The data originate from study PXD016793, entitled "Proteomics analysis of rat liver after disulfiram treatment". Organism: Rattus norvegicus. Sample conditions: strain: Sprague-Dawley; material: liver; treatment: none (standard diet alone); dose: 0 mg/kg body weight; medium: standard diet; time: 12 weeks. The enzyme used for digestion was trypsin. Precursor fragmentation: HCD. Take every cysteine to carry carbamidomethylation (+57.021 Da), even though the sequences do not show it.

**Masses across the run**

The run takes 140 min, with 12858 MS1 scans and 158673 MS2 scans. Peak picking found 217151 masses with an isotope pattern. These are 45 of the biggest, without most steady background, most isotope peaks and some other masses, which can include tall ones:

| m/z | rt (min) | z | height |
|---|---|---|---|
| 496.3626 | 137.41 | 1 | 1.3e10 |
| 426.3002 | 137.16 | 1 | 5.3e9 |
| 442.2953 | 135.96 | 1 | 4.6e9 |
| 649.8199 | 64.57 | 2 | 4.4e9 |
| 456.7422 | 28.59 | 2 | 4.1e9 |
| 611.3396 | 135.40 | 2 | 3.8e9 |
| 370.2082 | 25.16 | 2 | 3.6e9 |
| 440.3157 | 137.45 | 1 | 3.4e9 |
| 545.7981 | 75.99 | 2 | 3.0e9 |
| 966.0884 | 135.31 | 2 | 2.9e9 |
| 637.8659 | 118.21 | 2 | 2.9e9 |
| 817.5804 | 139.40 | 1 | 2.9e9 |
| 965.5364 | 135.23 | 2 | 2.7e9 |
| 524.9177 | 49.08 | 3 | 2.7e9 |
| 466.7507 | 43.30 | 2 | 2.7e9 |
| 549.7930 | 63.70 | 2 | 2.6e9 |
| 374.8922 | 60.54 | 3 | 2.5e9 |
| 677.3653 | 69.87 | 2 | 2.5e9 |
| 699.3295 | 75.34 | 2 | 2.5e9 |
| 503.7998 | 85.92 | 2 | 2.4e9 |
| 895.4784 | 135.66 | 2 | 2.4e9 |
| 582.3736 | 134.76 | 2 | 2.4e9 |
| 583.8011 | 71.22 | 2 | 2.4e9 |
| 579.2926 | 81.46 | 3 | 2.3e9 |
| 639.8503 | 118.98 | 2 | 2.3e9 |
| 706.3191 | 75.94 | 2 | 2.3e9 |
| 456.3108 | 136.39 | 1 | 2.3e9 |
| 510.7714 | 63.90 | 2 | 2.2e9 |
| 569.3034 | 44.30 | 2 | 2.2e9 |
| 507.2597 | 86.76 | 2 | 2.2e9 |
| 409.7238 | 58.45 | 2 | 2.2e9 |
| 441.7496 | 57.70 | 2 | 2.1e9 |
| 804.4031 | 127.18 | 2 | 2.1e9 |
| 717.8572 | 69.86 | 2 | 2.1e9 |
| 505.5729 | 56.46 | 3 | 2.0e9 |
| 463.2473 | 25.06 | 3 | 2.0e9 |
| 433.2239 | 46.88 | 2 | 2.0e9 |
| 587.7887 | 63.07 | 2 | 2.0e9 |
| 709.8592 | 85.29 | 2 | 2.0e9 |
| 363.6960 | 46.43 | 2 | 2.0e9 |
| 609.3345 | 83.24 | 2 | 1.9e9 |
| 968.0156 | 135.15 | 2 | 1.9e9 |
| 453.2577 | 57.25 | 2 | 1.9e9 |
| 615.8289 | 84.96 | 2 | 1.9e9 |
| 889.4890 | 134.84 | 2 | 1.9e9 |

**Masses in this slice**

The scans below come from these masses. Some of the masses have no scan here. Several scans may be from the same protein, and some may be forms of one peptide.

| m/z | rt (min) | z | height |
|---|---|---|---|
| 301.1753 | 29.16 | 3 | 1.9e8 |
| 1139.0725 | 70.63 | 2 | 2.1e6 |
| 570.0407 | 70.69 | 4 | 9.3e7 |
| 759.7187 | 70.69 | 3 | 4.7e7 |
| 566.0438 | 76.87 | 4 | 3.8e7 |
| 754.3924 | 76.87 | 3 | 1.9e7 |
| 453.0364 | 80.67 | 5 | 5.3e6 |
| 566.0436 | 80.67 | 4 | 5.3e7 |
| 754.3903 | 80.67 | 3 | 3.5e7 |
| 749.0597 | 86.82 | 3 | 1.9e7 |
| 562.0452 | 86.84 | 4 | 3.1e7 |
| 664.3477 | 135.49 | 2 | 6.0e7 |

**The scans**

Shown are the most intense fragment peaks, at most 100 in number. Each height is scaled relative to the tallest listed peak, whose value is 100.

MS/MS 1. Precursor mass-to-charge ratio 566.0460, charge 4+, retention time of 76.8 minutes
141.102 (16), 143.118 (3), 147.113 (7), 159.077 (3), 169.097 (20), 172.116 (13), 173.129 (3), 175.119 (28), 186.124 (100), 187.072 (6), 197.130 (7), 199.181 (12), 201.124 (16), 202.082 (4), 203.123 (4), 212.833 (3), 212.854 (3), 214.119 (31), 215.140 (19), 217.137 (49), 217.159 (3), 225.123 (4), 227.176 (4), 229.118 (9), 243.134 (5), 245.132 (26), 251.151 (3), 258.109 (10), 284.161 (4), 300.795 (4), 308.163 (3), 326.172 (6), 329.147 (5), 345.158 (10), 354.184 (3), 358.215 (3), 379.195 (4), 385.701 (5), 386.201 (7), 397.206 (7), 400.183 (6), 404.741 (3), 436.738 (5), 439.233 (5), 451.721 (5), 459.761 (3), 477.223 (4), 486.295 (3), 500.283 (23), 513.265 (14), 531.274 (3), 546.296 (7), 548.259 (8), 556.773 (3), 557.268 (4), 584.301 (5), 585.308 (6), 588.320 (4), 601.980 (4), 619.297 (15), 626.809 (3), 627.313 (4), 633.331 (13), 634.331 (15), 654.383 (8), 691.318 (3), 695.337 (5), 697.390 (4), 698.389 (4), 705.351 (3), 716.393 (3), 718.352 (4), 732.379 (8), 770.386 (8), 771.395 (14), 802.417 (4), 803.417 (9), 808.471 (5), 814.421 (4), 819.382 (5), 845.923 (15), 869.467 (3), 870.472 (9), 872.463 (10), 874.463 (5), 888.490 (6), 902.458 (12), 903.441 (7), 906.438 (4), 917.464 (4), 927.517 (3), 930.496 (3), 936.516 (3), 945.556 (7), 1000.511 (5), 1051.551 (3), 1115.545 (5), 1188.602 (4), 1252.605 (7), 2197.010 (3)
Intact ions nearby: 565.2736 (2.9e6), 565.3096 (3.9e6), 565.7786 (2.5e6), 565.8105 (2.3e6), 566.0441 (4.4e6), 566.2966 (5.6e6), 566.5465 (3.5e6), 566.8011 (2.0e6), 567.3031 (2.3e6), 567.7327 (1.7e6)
Proposed sequence: NVMLLSTIHHDQPM[+15.9949]KPLDR
Reliability: very strong
Fragment ions: 186.124 = a2; 214.119 = b2; 175.119 = y1; 500.283 = y4; 845.923 = y14(2+); 902.458 = y15(2+); 345.158 = b3; 872.463 = y7; 1252.605 = y10; 386.201 = y3-NH3; 326.172 = int. PLD; 695.337 = y11(2+); 1000.511 = y8; 1115.545 = y9; 439.233 = int. STIH; 808.471 = y7-CH4SO; 436.738 = y7(2+); 627.313 = y10(2+)+i; 802.417 = y13(2+); 601.980 = y15(3+); 404.741 = y7-CH4SO(2+); 1051.551 = y9-CH4SO; 358.215 = int. MLL; 626.809 = y10(2+)

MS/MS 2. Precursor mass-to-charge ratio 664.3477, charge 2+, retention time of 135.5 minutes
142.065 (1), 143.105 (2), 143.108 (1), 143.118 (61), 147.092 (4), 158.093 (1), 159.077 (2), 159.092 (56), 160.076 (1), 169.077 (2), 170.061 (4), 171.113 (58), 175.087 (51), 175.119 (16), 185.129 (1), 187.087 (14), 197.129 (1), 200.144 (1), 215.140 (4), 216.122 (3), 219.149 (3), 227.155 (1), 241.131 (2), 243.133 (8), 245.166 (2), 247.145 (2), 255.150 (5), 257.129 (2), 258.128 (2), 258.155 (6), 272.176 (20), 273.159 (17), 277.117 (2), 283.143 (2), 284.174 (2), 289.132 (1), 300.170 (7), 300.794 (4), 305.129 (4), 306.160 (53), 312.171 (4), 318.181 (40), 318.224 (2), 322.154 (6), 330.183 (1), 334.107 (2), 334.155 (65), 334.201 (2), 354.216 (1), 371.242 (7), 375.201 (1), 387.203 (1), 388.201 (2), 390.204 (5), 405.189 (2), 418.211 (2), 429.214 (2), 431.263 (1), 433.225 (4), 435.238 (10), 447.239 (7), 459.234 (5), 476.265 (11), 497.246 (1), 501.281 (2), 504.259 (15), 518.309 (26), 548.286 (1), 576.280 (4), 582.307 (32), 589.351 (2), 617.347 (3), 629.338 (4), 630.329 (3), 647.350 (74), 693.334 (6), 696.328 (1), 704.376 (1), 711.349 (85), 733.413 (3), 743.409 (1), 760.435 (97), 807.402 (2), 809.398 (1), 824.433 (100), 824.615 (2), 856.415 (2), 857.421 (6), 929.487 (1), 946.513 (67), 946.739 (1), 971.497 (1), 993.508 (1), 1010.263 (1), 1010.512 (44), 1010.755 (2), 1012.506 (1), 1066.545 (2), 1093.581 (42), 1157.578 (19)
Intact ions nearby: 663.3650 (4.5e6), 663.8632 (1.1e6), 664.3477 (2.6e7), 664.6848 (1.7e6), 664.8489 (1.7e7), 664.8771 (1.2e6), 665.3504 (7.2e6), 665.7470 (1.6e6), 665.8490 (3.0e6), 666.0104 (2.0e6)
Proposed sequence: AVFWIEFIM[+15.9949]R
Reliability: very strong
Fragment ions: 824.433 = y6; 760.435 = y6-CH4SO; 711.349 = y5; 647.350 = y5-CH4SO; 946.513 = y7-CH4SO; 334.155 = int. FW; 143.118 = a2; 171.113 = b2; 159.092 = immonium W; 306.160 = int. FW-CO; 1010.512 = y7; 1093.581 = y8-CH4SO; 318.181 = b3; 582.307 = y4; 518.309 = y4-CH4SO; 1157.578 = y8; 175.119 = y1; 504.259 = b4; 476.265 = a4; 435.238 = y3; 243.133 = int. IE; 371.242 = y3-CH4SO; 300.170 = b3-H2O; 447.239 = int. FWI; 322.154 = y2; 258.155 = y2-CH4SO; 693.334 = y5-H2O; 390.204 = int. IEF; 215.140 = int. IE-CO; 576.280 = int. FWIE; 305.129 = y2-NH3; 433.225 = int. VFW; 617.347 = b5; 219.149 = int. VF-CO; 429.214 = int. WIE; 807.402 = y6-NH3; 277.117 = int. EF; 247.145 = int. VF; 589.351 = a5; 418.211 = y3-NH3; 158.093 = y1-NH3; 497.246 = y7-NH3(2+)

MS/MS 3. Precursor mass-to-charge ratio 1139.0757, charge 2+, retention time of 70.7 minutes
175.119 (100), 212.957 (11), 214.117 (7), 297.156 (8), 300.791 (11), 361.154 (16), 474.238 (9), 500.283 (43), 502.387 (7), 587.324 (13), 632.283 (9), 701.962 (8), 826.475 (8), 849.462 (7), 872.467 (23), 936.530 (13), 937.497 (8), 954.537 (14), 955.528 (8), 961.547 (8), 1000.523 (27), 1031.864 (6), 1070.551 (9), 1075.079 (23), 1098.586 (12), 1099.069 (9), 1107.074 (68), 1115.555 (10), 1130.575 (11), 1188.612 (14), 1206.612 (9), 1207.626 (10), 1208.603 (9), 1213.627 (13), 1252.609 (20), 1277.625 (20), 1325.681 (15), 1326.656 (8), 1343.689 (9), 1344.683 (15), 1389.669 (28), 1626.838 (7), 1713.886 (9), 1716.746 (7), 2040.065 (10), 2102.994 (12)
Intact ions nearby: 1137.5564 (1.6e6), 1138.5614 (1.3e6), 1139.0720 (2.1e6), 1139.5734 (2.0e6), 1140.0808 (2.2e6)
Compared with scan 1, this peptide measures about 15.98 Da heavier. Shared peaks include scan 1's b2, y1, y4, y7, y8, y9 and y10.
Proposed sequence: NVM[+15.9949]LLSTIHHDQPM[+15.9949]KPLDR
Reliability: very strong
Fragment ions: 175.119 = y1; 1107.074 = prec-CH4SO(2+); 500.283 = y4; 1389.669 = y11; 1000.523 = y8; 872.467 = y7; 1252.609 = y10; 1277.625 = b11; 361.154 = b3; 1188.612 = y10-CH4SO; 1213.627 = b11-CH4SO; 587.324 = b5; 936.530 = y8-CH4SO; 1130.575 = prec-NH3(2+); 1115.555 = y9; 474.238 = b4; 297.156 = b3-CH4SO; 961.547 = b9-CH4SO; 1626.838 = y14-CH4SO; 214.117 = b2

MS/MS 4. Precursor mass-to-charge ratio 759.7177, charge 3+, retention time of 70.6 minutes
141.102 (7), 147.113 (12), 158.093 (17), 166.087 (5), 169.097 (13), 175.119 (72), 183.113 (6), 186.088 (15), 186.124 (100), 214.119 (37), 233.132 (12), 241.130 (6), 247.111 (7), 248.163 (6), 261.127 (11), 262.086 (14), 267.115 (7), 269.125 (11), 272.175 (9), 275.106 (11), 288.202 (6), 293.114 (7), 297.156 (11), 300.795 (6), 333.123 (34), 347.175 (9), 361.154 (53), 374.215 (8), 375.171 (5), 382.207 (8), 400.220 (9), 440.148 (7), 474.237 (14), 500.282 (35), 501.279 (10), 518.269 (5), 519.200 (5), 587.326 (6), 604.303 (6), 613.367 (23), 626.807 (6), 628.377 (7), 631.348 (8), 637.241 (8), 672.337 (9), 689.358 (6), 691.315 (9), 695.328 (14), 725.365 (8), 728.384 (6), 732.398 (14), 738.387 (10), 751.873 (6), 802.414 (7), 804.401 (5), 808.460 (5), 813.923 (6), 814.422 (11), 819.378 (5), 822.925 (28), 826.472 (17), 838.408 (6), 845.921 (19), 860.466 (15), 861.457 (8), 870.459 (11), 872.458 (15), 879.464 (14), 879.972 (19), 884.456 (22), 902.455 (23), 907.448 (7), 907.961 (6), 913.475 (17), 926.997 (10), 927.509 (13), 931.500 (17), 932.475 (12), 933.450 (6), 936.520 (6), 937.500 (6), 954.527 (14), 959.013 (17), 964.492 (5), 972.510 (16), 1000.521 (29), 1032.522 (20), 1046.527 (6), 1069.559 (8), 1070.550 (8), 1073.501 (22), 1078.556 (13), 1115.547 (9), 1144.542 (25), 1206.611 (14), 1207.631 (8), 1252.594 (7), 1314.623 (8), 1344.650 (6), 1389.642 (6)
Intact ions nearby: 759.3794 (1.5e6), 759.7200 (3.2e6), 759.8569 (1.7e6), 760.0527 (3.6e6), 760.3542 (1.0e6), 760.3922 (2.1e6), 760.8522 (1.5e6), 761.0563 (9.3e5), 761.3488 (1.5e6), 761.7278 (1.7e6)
Same neutral mass as scan 3, in a different charge state and at about the same time. The peaks in common include that scan's b4, b5, y1, y4, y7, y8, y9 and y10.
Proposed sequence: NVM[+15.9949]LLSTIHHDQPM[+15.9949]KPLDR
Reliability: very strong
Fragment ions: 186.124 = a2; 175.119 = y1; 361.154 = b3; 214.119 = b2; 500.282 = y4; 1000.521 = y8; 902.455 = y15(2+); 1032.522 = y17(2+); 845.921 = y14(2+); 158.093 = y1-NH3; 959.013 = y16(2+); 872.458 = y7; 695.328 = y11(2+); 474.237 = b4; 233.132 = int. M[+15.9949]L-CO; 870.459 = y15-CH4SO(2+); 261.127 = int. M[+15.9949]L; 297.156 = b3-CH4SO; 814.422 = y14-CH4SO(2+)+i; 738.387 = prec-CH4SO(3+); 1115.547 = y9; 247.111 = int. VM[+15.9949]; 1252.594 = y10; 802.414 = y13(2+); 628.377 = y5; 626.807 = y10(2+); 813.923 = y14-CH4SO(2+); 587.326 = b5; 936.520 = y8-CH4SO; 751.873 = b13(2+)
Probably mixed in: GM[+15.9949]GLACGQDPELVR (2+), giving 262.086 = b3; 375.171 = b4; 613.367 = y5; 913.475 = y8; 1073.501 = y9; 1144.542 = y10

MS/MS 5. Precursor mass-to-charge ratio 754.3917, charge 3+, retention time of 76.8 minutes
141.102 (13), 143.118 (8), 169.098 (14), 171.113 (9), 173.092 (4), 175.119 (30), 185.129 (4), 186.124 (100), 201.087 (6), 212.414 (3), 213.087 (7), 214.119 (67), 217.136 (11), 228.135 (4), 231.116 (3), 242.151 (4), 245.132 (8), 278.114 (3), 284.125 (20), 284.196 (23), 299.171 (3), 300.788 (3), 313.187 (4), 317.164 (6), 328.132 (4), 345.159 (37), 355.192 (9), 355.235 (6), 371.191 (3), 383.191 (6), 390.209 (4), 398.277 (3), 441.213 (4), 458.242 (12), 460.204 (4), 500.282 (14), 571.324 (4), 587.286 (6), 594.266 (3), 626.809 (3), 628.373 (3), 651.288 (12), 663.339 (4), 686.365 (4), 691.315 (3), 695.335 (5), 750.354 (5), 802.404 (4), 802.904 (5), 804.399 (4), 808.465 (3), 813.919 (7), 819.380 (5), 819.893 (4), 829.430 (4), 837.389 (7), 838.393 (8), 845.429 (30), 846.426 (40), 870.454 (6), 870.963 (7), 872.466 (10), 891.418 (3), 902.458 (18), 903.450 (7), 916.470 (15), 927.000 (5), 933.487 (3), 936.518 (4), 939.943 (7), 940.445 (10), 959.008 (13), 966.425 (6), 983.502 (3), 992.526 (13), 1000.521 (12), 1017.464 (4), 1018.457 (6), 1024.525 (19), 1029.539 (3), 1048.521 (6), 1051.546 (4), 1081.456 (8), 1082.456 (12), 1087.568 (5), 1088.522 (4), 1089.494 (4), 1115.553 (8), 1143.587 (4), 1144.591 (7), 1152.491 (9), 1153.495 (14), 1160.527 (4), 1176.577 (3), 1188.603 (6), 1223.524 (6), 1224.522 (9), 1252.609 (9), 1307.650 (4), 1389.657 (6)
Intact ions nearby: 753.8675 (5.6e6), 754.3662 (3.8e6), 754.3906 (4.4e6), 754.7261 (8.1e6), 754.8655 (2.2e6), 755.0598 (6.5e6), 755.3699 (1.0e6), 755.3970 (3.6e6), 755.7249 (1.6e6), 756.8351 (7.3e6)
Same neutral mass as scan 1, in a different charge state and at about the same time. The peaks in common include scan 1's y7, y8, y9, y10, y10(2+), y11(2+), y13(2+) and y15(2+).
Proposed sequence: NVMLLSTIHHDQPM[+15.9949]KPLDR
Reliability: very strong
Fragment ions: 186.124 = a2; 214.119 = b2; 345.159 = b3; 175.119 = y1; 1024.525 = y17(2+); 902.458 = y15(2+); 500.282 = y4; 959.008 = y16(2+); 992.526 = b9-NH3; 458.242 = b4; 1000.521 = y8; 217.136 = int. ML-CO; 872.466 = y7; 1252.609 = y10; 245.132 = int. ML; 1115.553 = y9; 1389.657 = y11; 317.164 = a3; 695.335 = y11(2+); 927.000 = y16-CH4SO(2+); 802.904 = y13(2+)+i; 571.324 = b5; 802.404 = y13(2+); 1051.546 = y9-CH4SO; 663.339 = y11-CH4SO(2+); 441.213 = b4-NH3; 328.132 = b3-NH3; 231.116 = int. VM; 983.502 = y8-NH3; 808.465 = y7-CH4SO; 628.373 = y5; 626.809 = y10(2+)
Probably mixed in: GILAADESVGTM[+15.9949]GNR (2+), giving 171.113 = b2; 284.196 = b3; 355.235 = b4; 594.266 = y5; 651.288 = y6; 750.354 = y7; 837.389 = y8; 966.425 = y9; 1081.456 = y10; 1152.491 = y11; 1223.524 = y12

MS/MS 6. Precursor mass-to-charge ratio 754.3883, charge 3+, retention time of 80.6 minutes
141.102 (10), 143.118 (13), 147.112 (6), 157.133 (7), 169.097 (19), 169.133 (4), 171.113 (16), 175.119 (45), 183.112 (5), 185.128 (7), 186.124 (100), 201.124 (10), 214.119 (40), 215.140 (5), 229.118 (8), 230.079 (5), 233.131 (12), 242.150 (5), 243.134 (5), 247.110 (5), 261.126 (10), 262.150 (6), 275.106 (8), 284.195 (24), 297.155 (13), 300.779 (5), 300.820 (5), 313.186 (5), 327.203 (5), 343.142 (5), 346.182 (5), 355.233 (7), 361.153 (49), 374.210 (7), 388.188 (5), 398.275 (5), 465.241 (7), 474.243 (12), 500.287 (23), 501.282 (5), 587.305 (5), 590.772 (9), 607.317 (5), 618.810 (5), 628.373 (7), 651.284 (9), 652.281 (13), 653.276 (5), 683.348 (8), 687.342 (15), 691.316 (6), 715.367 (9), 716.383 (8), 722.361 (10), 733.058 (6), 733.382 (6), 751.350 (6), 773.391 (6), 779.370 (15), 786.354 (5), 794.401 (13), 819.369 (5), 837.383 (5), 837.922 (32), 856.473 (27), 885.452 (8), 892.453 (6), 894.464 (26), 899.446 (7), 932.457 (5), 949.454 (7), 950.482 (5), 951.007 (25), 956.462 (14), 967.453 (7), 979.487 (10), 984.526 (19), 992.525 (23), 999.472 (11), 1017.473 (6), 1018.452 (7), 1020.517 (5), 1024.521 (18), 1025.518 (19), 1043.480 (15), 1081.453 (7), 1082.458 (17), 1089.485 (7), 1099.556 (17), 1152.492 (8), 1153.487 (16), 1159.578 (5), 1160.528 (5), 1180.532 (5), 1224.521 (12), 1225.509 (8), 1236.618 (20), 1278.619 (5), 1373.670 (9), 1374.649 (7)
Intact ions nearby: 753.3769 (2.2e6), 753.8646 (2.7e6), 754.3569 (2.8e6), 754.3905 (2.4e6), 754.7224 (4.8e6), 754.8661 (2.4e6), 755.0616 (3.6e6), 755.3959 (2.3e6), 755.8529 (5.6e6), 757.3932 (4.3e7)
The same precursor as scan 5, but 4 min later. A modification may sit on another residue here, which would move the fragments between the two sites. Recurring here: scan 5's b2, y1, y4, y5 and y17(2+).
Proposed sequence: NVM[+15.9949]LLSTIHHDQPMKPLDR
Reliability: very strong
Fragment ions: 186.124 = a2; 361.153 = b3; 175.119 = y1; 214.119 = b2; 837.922 = y14(2+); 856.473 = y7; 894.464 = y15(2+); 951.007 = y16(2+); 992.525 = y17-CH4SO(2+); 500.287 = y4; 1236.618 = y10; 984.526 = y8; 1024.521 = y17(2+); 1099.556 = y9; 687.342 = y11(2+); 794.401 = y13(2+); 297.155 = b3-CH4SO; 233.131 = int. M[+15.9949]L-CO; 474.243 = b4; 201.124 = int. LS; 261.126 = int. M[+15.9949]L; 1373.670 = y11; 683.348 = y17(3+); 885.452 = y15-H2O(2+); 229.118 = int. LD; 374.210 = int. M[+15.9949]LL; 628.373 = y5; 733.058 = prec-CH4SO(3+); 247.110 = int. VM[+15.9949]; 183.112 = int. LS-H2O; 215.140 = int. TI; 343.142 = b3-H2O; 618.810 = y10(2+)
Probably mixed in: GILAADESVGTM[+15.9949]GNR (2+), giving 171.113 = b2; 284.195 = b3; 346.182 = y3; 355.233 = b4; 651.284 = y6; 837.383 = y8; 1081.453 = y10; 1152.492 = y11

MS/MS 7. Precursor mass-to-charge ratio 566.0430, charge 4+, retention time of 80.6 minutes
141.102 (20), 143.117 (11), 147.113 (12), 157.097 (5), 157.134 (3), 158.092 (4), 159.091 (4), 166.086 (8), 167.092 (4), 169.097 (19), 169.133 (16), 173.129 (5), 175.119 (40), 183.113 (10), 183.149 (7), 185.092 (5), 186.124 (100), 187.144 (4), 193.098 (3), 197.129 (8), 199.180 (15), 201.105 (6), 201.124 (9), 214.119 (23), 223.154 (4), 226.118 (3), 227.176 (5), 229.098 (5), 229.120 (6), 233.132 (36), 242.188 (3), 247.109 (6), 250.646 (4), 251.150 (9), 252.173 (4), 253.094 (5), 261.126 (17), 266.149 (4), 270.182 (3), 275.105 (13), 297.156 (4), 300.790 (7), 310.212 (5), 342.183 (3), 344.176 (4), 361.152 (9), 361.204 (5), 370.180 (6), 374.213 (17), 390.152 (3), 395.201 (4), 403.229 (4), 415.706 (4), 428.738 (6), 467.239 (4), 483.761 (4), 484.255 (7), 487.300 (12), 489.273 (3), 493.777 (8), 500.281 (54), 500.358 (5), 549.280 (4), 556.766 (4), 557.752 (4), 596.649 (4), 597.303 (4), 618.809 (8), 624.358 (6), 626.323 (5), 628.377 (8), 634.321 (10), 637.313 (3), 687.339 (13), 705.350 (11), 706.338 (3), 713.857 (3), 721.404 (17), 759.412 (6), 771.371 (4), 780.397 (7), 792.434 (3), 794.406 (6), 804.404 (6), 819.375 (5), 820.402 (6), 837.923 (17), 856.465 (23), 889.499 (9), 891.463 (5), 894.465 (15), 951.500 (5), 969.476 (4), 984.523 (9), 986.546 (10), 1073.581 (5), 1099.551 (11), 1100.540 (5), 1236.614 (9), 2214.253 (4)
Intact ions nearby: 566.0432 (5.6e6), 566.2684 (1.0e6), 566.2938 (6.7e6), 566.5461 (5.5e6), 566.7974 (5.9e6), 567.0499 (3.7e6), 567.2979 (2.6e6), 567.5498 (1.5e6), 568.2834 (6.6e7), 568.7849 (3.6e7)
Same neutral mass as scan 6, at another charge and at about the same time. Recurring here: that scan's y8, y9, y10, y10(2+), y11(2+), y13(2+), y14(2+) and y15(2+).
Proposed sequence: NVM[+15.9949]LLSTIHHDQPMKPLDR
Reliability: very strong
Fragment ions: 186.124 = a2; 500.281 = y4; 175.119 = y1; 233.132 = int. M[+15.9949]L-CO; 214.119 = b2; 856.465 = y7; 261.126 = int. M[+15.9949]L; 374.213 = int. M[+15.9949]LL; 837.923 = y14(2+); 894.465 = y15(2+); 199.180 = int. LL-CO; 687.339 = y11(2+); 1099.551 = y9; 183.113 = int. LS-H2O; 984.523 = y8; 251.150 = int. IH; 201.124 = int. LS; 1236.614 = y10; 361.152 = b3; 628.377 = y5; 618.809 = y10(2+); 484.255 = y8-NH3(2+); 428.738 = y7(2+); 201.105 = int. PM-CO; 247.109 = int. VM[+15.9949]; 794.406 = y13(2+); 759.412 = y6; 227.176 = int. LL; 229.098 = int. PM; 173.129 = int. LS-CO; 253.094 = int. HD; 223.154 = int. IH-CO; 250.646 = y4(2+); 596.649 = y15(3+); 158.092 = y1-NH3; 403.229 = y3; 483.761 = y8-H2O(2+); 297.156 = b3-CH4SO; 390.152 = int. HHD; 226.118 = int. QP

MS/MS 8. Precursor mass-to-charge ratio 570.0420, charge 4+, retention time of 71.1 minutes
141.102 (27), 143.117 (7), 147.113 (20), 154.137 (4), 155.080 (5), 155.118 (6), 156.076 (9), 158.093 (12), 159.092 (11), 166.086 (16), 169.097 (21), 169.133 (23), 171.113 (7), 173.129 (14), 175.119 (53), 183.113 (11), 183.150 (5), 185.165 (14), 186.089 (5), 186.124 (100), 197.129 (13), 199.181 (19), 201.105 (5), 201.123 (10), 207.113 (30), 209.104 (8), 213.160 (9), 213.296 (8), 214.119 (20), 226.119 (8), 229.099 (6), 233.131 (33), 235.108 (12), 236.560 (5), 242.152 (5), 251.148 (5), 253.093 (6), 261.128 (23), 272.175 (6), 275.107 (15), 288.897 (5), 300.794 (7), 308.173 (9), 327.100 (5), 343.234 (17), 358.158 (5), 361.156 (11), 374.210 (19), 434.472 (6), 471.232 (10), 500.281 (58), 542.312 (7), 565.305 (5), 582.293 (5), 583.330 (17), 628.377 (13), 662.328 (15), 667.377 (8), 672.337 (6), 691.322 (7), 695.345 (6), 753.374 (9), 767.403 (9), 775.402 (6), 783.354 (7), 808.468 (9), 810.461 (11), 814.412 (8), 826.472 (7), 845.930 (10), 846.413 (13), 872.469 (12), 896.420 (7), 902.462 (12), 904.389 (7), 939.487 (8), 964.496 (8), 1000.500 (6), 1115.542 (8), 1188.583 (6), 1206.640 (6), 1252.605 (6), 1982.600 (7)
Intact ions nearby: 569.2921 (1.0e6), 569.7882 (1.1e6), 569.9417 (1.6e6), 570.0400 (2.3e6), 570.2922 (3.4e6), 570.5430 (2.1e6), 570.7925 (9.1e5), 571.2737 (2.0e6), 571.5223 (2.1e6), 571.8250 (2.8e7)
The same neutral mass as scan 3, at another charge and at about the same time. The peaks in common include scan 3's b2, b3, y1, y4, y7, y9 and y10.
Proposed sequence: NVM[+15.9949]LLSTIHHDQPM[+15.9949]KPLDR
Reliability: very strong
Fragment ions: 186.124 = a2; 500.281 = y4; 175.119 = y1; 214.119 = b2; 374.210 = int. M[+15.9949]LL; 583.330 = int. PM[+15.9949]KPL; 628.377 = y5; 902.462 = y15(2+); 872.469 = y7; 158.093 = y1-NH3; 361.156 = b3; 845.930 = y14(2+); 808.468 = y7-CH4SO; 1115.542 = y9; 1252.605 = y10; 695.345 = y11(2+); 775.402 = b7

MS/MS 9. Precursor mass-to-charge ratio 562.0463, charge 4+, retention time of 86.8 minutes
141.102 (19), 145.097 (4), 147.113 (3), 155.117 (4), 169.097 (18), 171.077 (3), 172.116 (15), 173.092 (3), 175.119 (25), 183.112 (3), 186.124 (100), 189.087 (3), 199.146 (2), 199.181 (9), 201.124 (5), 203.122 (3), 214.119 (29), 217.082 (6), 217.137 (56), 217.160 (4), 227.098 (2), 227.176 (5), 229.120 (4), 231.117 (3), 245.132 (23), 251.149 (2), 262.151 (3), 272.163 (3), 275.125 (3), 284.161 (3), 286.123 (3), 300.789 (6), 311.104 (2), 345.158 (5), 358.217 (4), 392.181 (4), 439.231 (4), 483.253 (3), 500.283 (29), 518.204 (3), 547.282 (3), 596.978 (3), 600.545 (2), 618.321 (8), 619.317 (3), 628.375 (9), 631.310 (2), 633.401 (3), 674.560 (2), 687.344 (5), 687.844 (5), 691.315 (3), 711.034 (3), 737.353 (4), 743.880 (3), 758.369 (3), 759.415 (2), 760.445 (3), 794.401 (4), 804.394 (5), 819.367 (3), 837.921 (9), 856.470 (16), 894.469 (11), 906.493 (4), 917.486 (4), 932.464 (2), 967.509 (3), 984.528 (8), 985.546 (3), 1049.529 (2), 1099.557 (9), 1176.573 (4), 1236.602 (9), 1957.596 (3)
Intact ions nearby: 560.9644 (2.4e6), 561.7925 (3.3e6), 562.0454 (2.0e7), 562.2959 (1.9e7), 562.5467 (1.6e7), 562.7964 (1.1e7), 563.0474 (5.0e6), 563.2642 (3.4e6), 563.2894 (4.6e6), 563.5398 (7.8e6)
Compared with scan 7, the neutral mass is about 15.99 Da lighter. The peaks in common include scan 7's y7, y8, y9, y10, y11(2+), y13(2+), y14(2+) and y15(2+). Shifted by that mass: scan 7's b3 to 345.158.
Proposed sequence: NVMLLSTIHHDQPMKPLDR
Reliability: very strong
Fragment ions: 186.124 = a2; 217.137 = int. ML-CO; 214.119 = b2; 500.283 = y4; 175.119 = y1; 245.132 = int. ML; 856.470 = y7; 894.469 = y15(2+); 1236.602 = y10; 1099.557 = y9; 837.921 = y14(2+); 199.181 = int. LL-CO; 628.375 = y5; 984.528 = y8; 687.844 = y11(2+)+i; 201.124 = int. LS; 345.158 = b3; 687.344 = y11(2+); 227.176 = int. LL; 439.231 = int. STIH; 229.120 = int. LD; 358.217 = int. MLL; 794.401 = y13(2+); 203.122 = int. VM-CO; 171.077 = int. ST-H2O; 189.087 = int. ST; 743.880 = b13(2+); 967.509 = y8-NH3; 231.117 = int. VM; 275.125 = int. HH; 183.112 = int. LS-H2O; 711.034 = y18(3+); 483.253 = y4-NH3; 631.310 = b11(2+); 759.415 = b7; 251.149 = int. IH

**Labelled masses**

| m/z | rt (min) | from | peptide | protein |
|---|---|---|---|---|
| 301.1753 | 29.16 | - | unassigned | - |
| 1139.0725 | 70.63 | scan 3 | NVM[+15.9949]LLSTIHHDQPM[+15.9949]KPLDR | Ugt2b |
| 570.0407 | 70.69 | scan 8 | NVM[+15.9949]LLSTIHHDQPM[+15.9949]KPLDR | Ugt2b |
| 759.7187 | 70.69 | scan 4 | NVM[+15.9949]LLSTIHHDQPM[+15.9949]KPLDR | Ugt2b |
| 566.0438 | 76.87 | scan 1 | NVMLLSTIHHDQPM[+15.9949]KPLDR | Ugt2b |
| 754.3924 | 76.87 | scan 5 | NVMLLSTIHHDQPM[+15.9949]KPLDR | Ugt2b |
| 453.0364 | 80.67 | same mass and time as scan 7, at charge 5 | NVM[+15.9949]LLSTIHHDQPMKPLDR | Ugt2b |
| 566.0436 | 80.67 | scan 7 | NVM[+15.9949]LLSTIHHDQPMKPLDR | Ugt2b |
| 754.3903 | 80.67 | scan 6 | NVM[+15.9949]LLSTIHHDQPMKPLDR | Ugt2b |
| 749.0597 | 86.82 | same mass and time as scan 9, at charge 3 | NVMLLSTIHHDQPMKPLDR | Ugt2b |
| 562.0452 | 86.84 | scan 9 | NVMLLSTIHHDQPMKPLDR | Ugt2b |
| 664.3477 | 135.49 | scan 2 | AVFWIEFIM[+15.9949]R | Ugt2b |

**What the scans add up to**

- Scans 1, 2, 3, 4, 5, 6, 7, 8 and 9: 2 peptides of UDP-glucuronosyltransferase 2B2 (Ugt2b, P08541). These scans cover residues 442-470 of its 530 residues.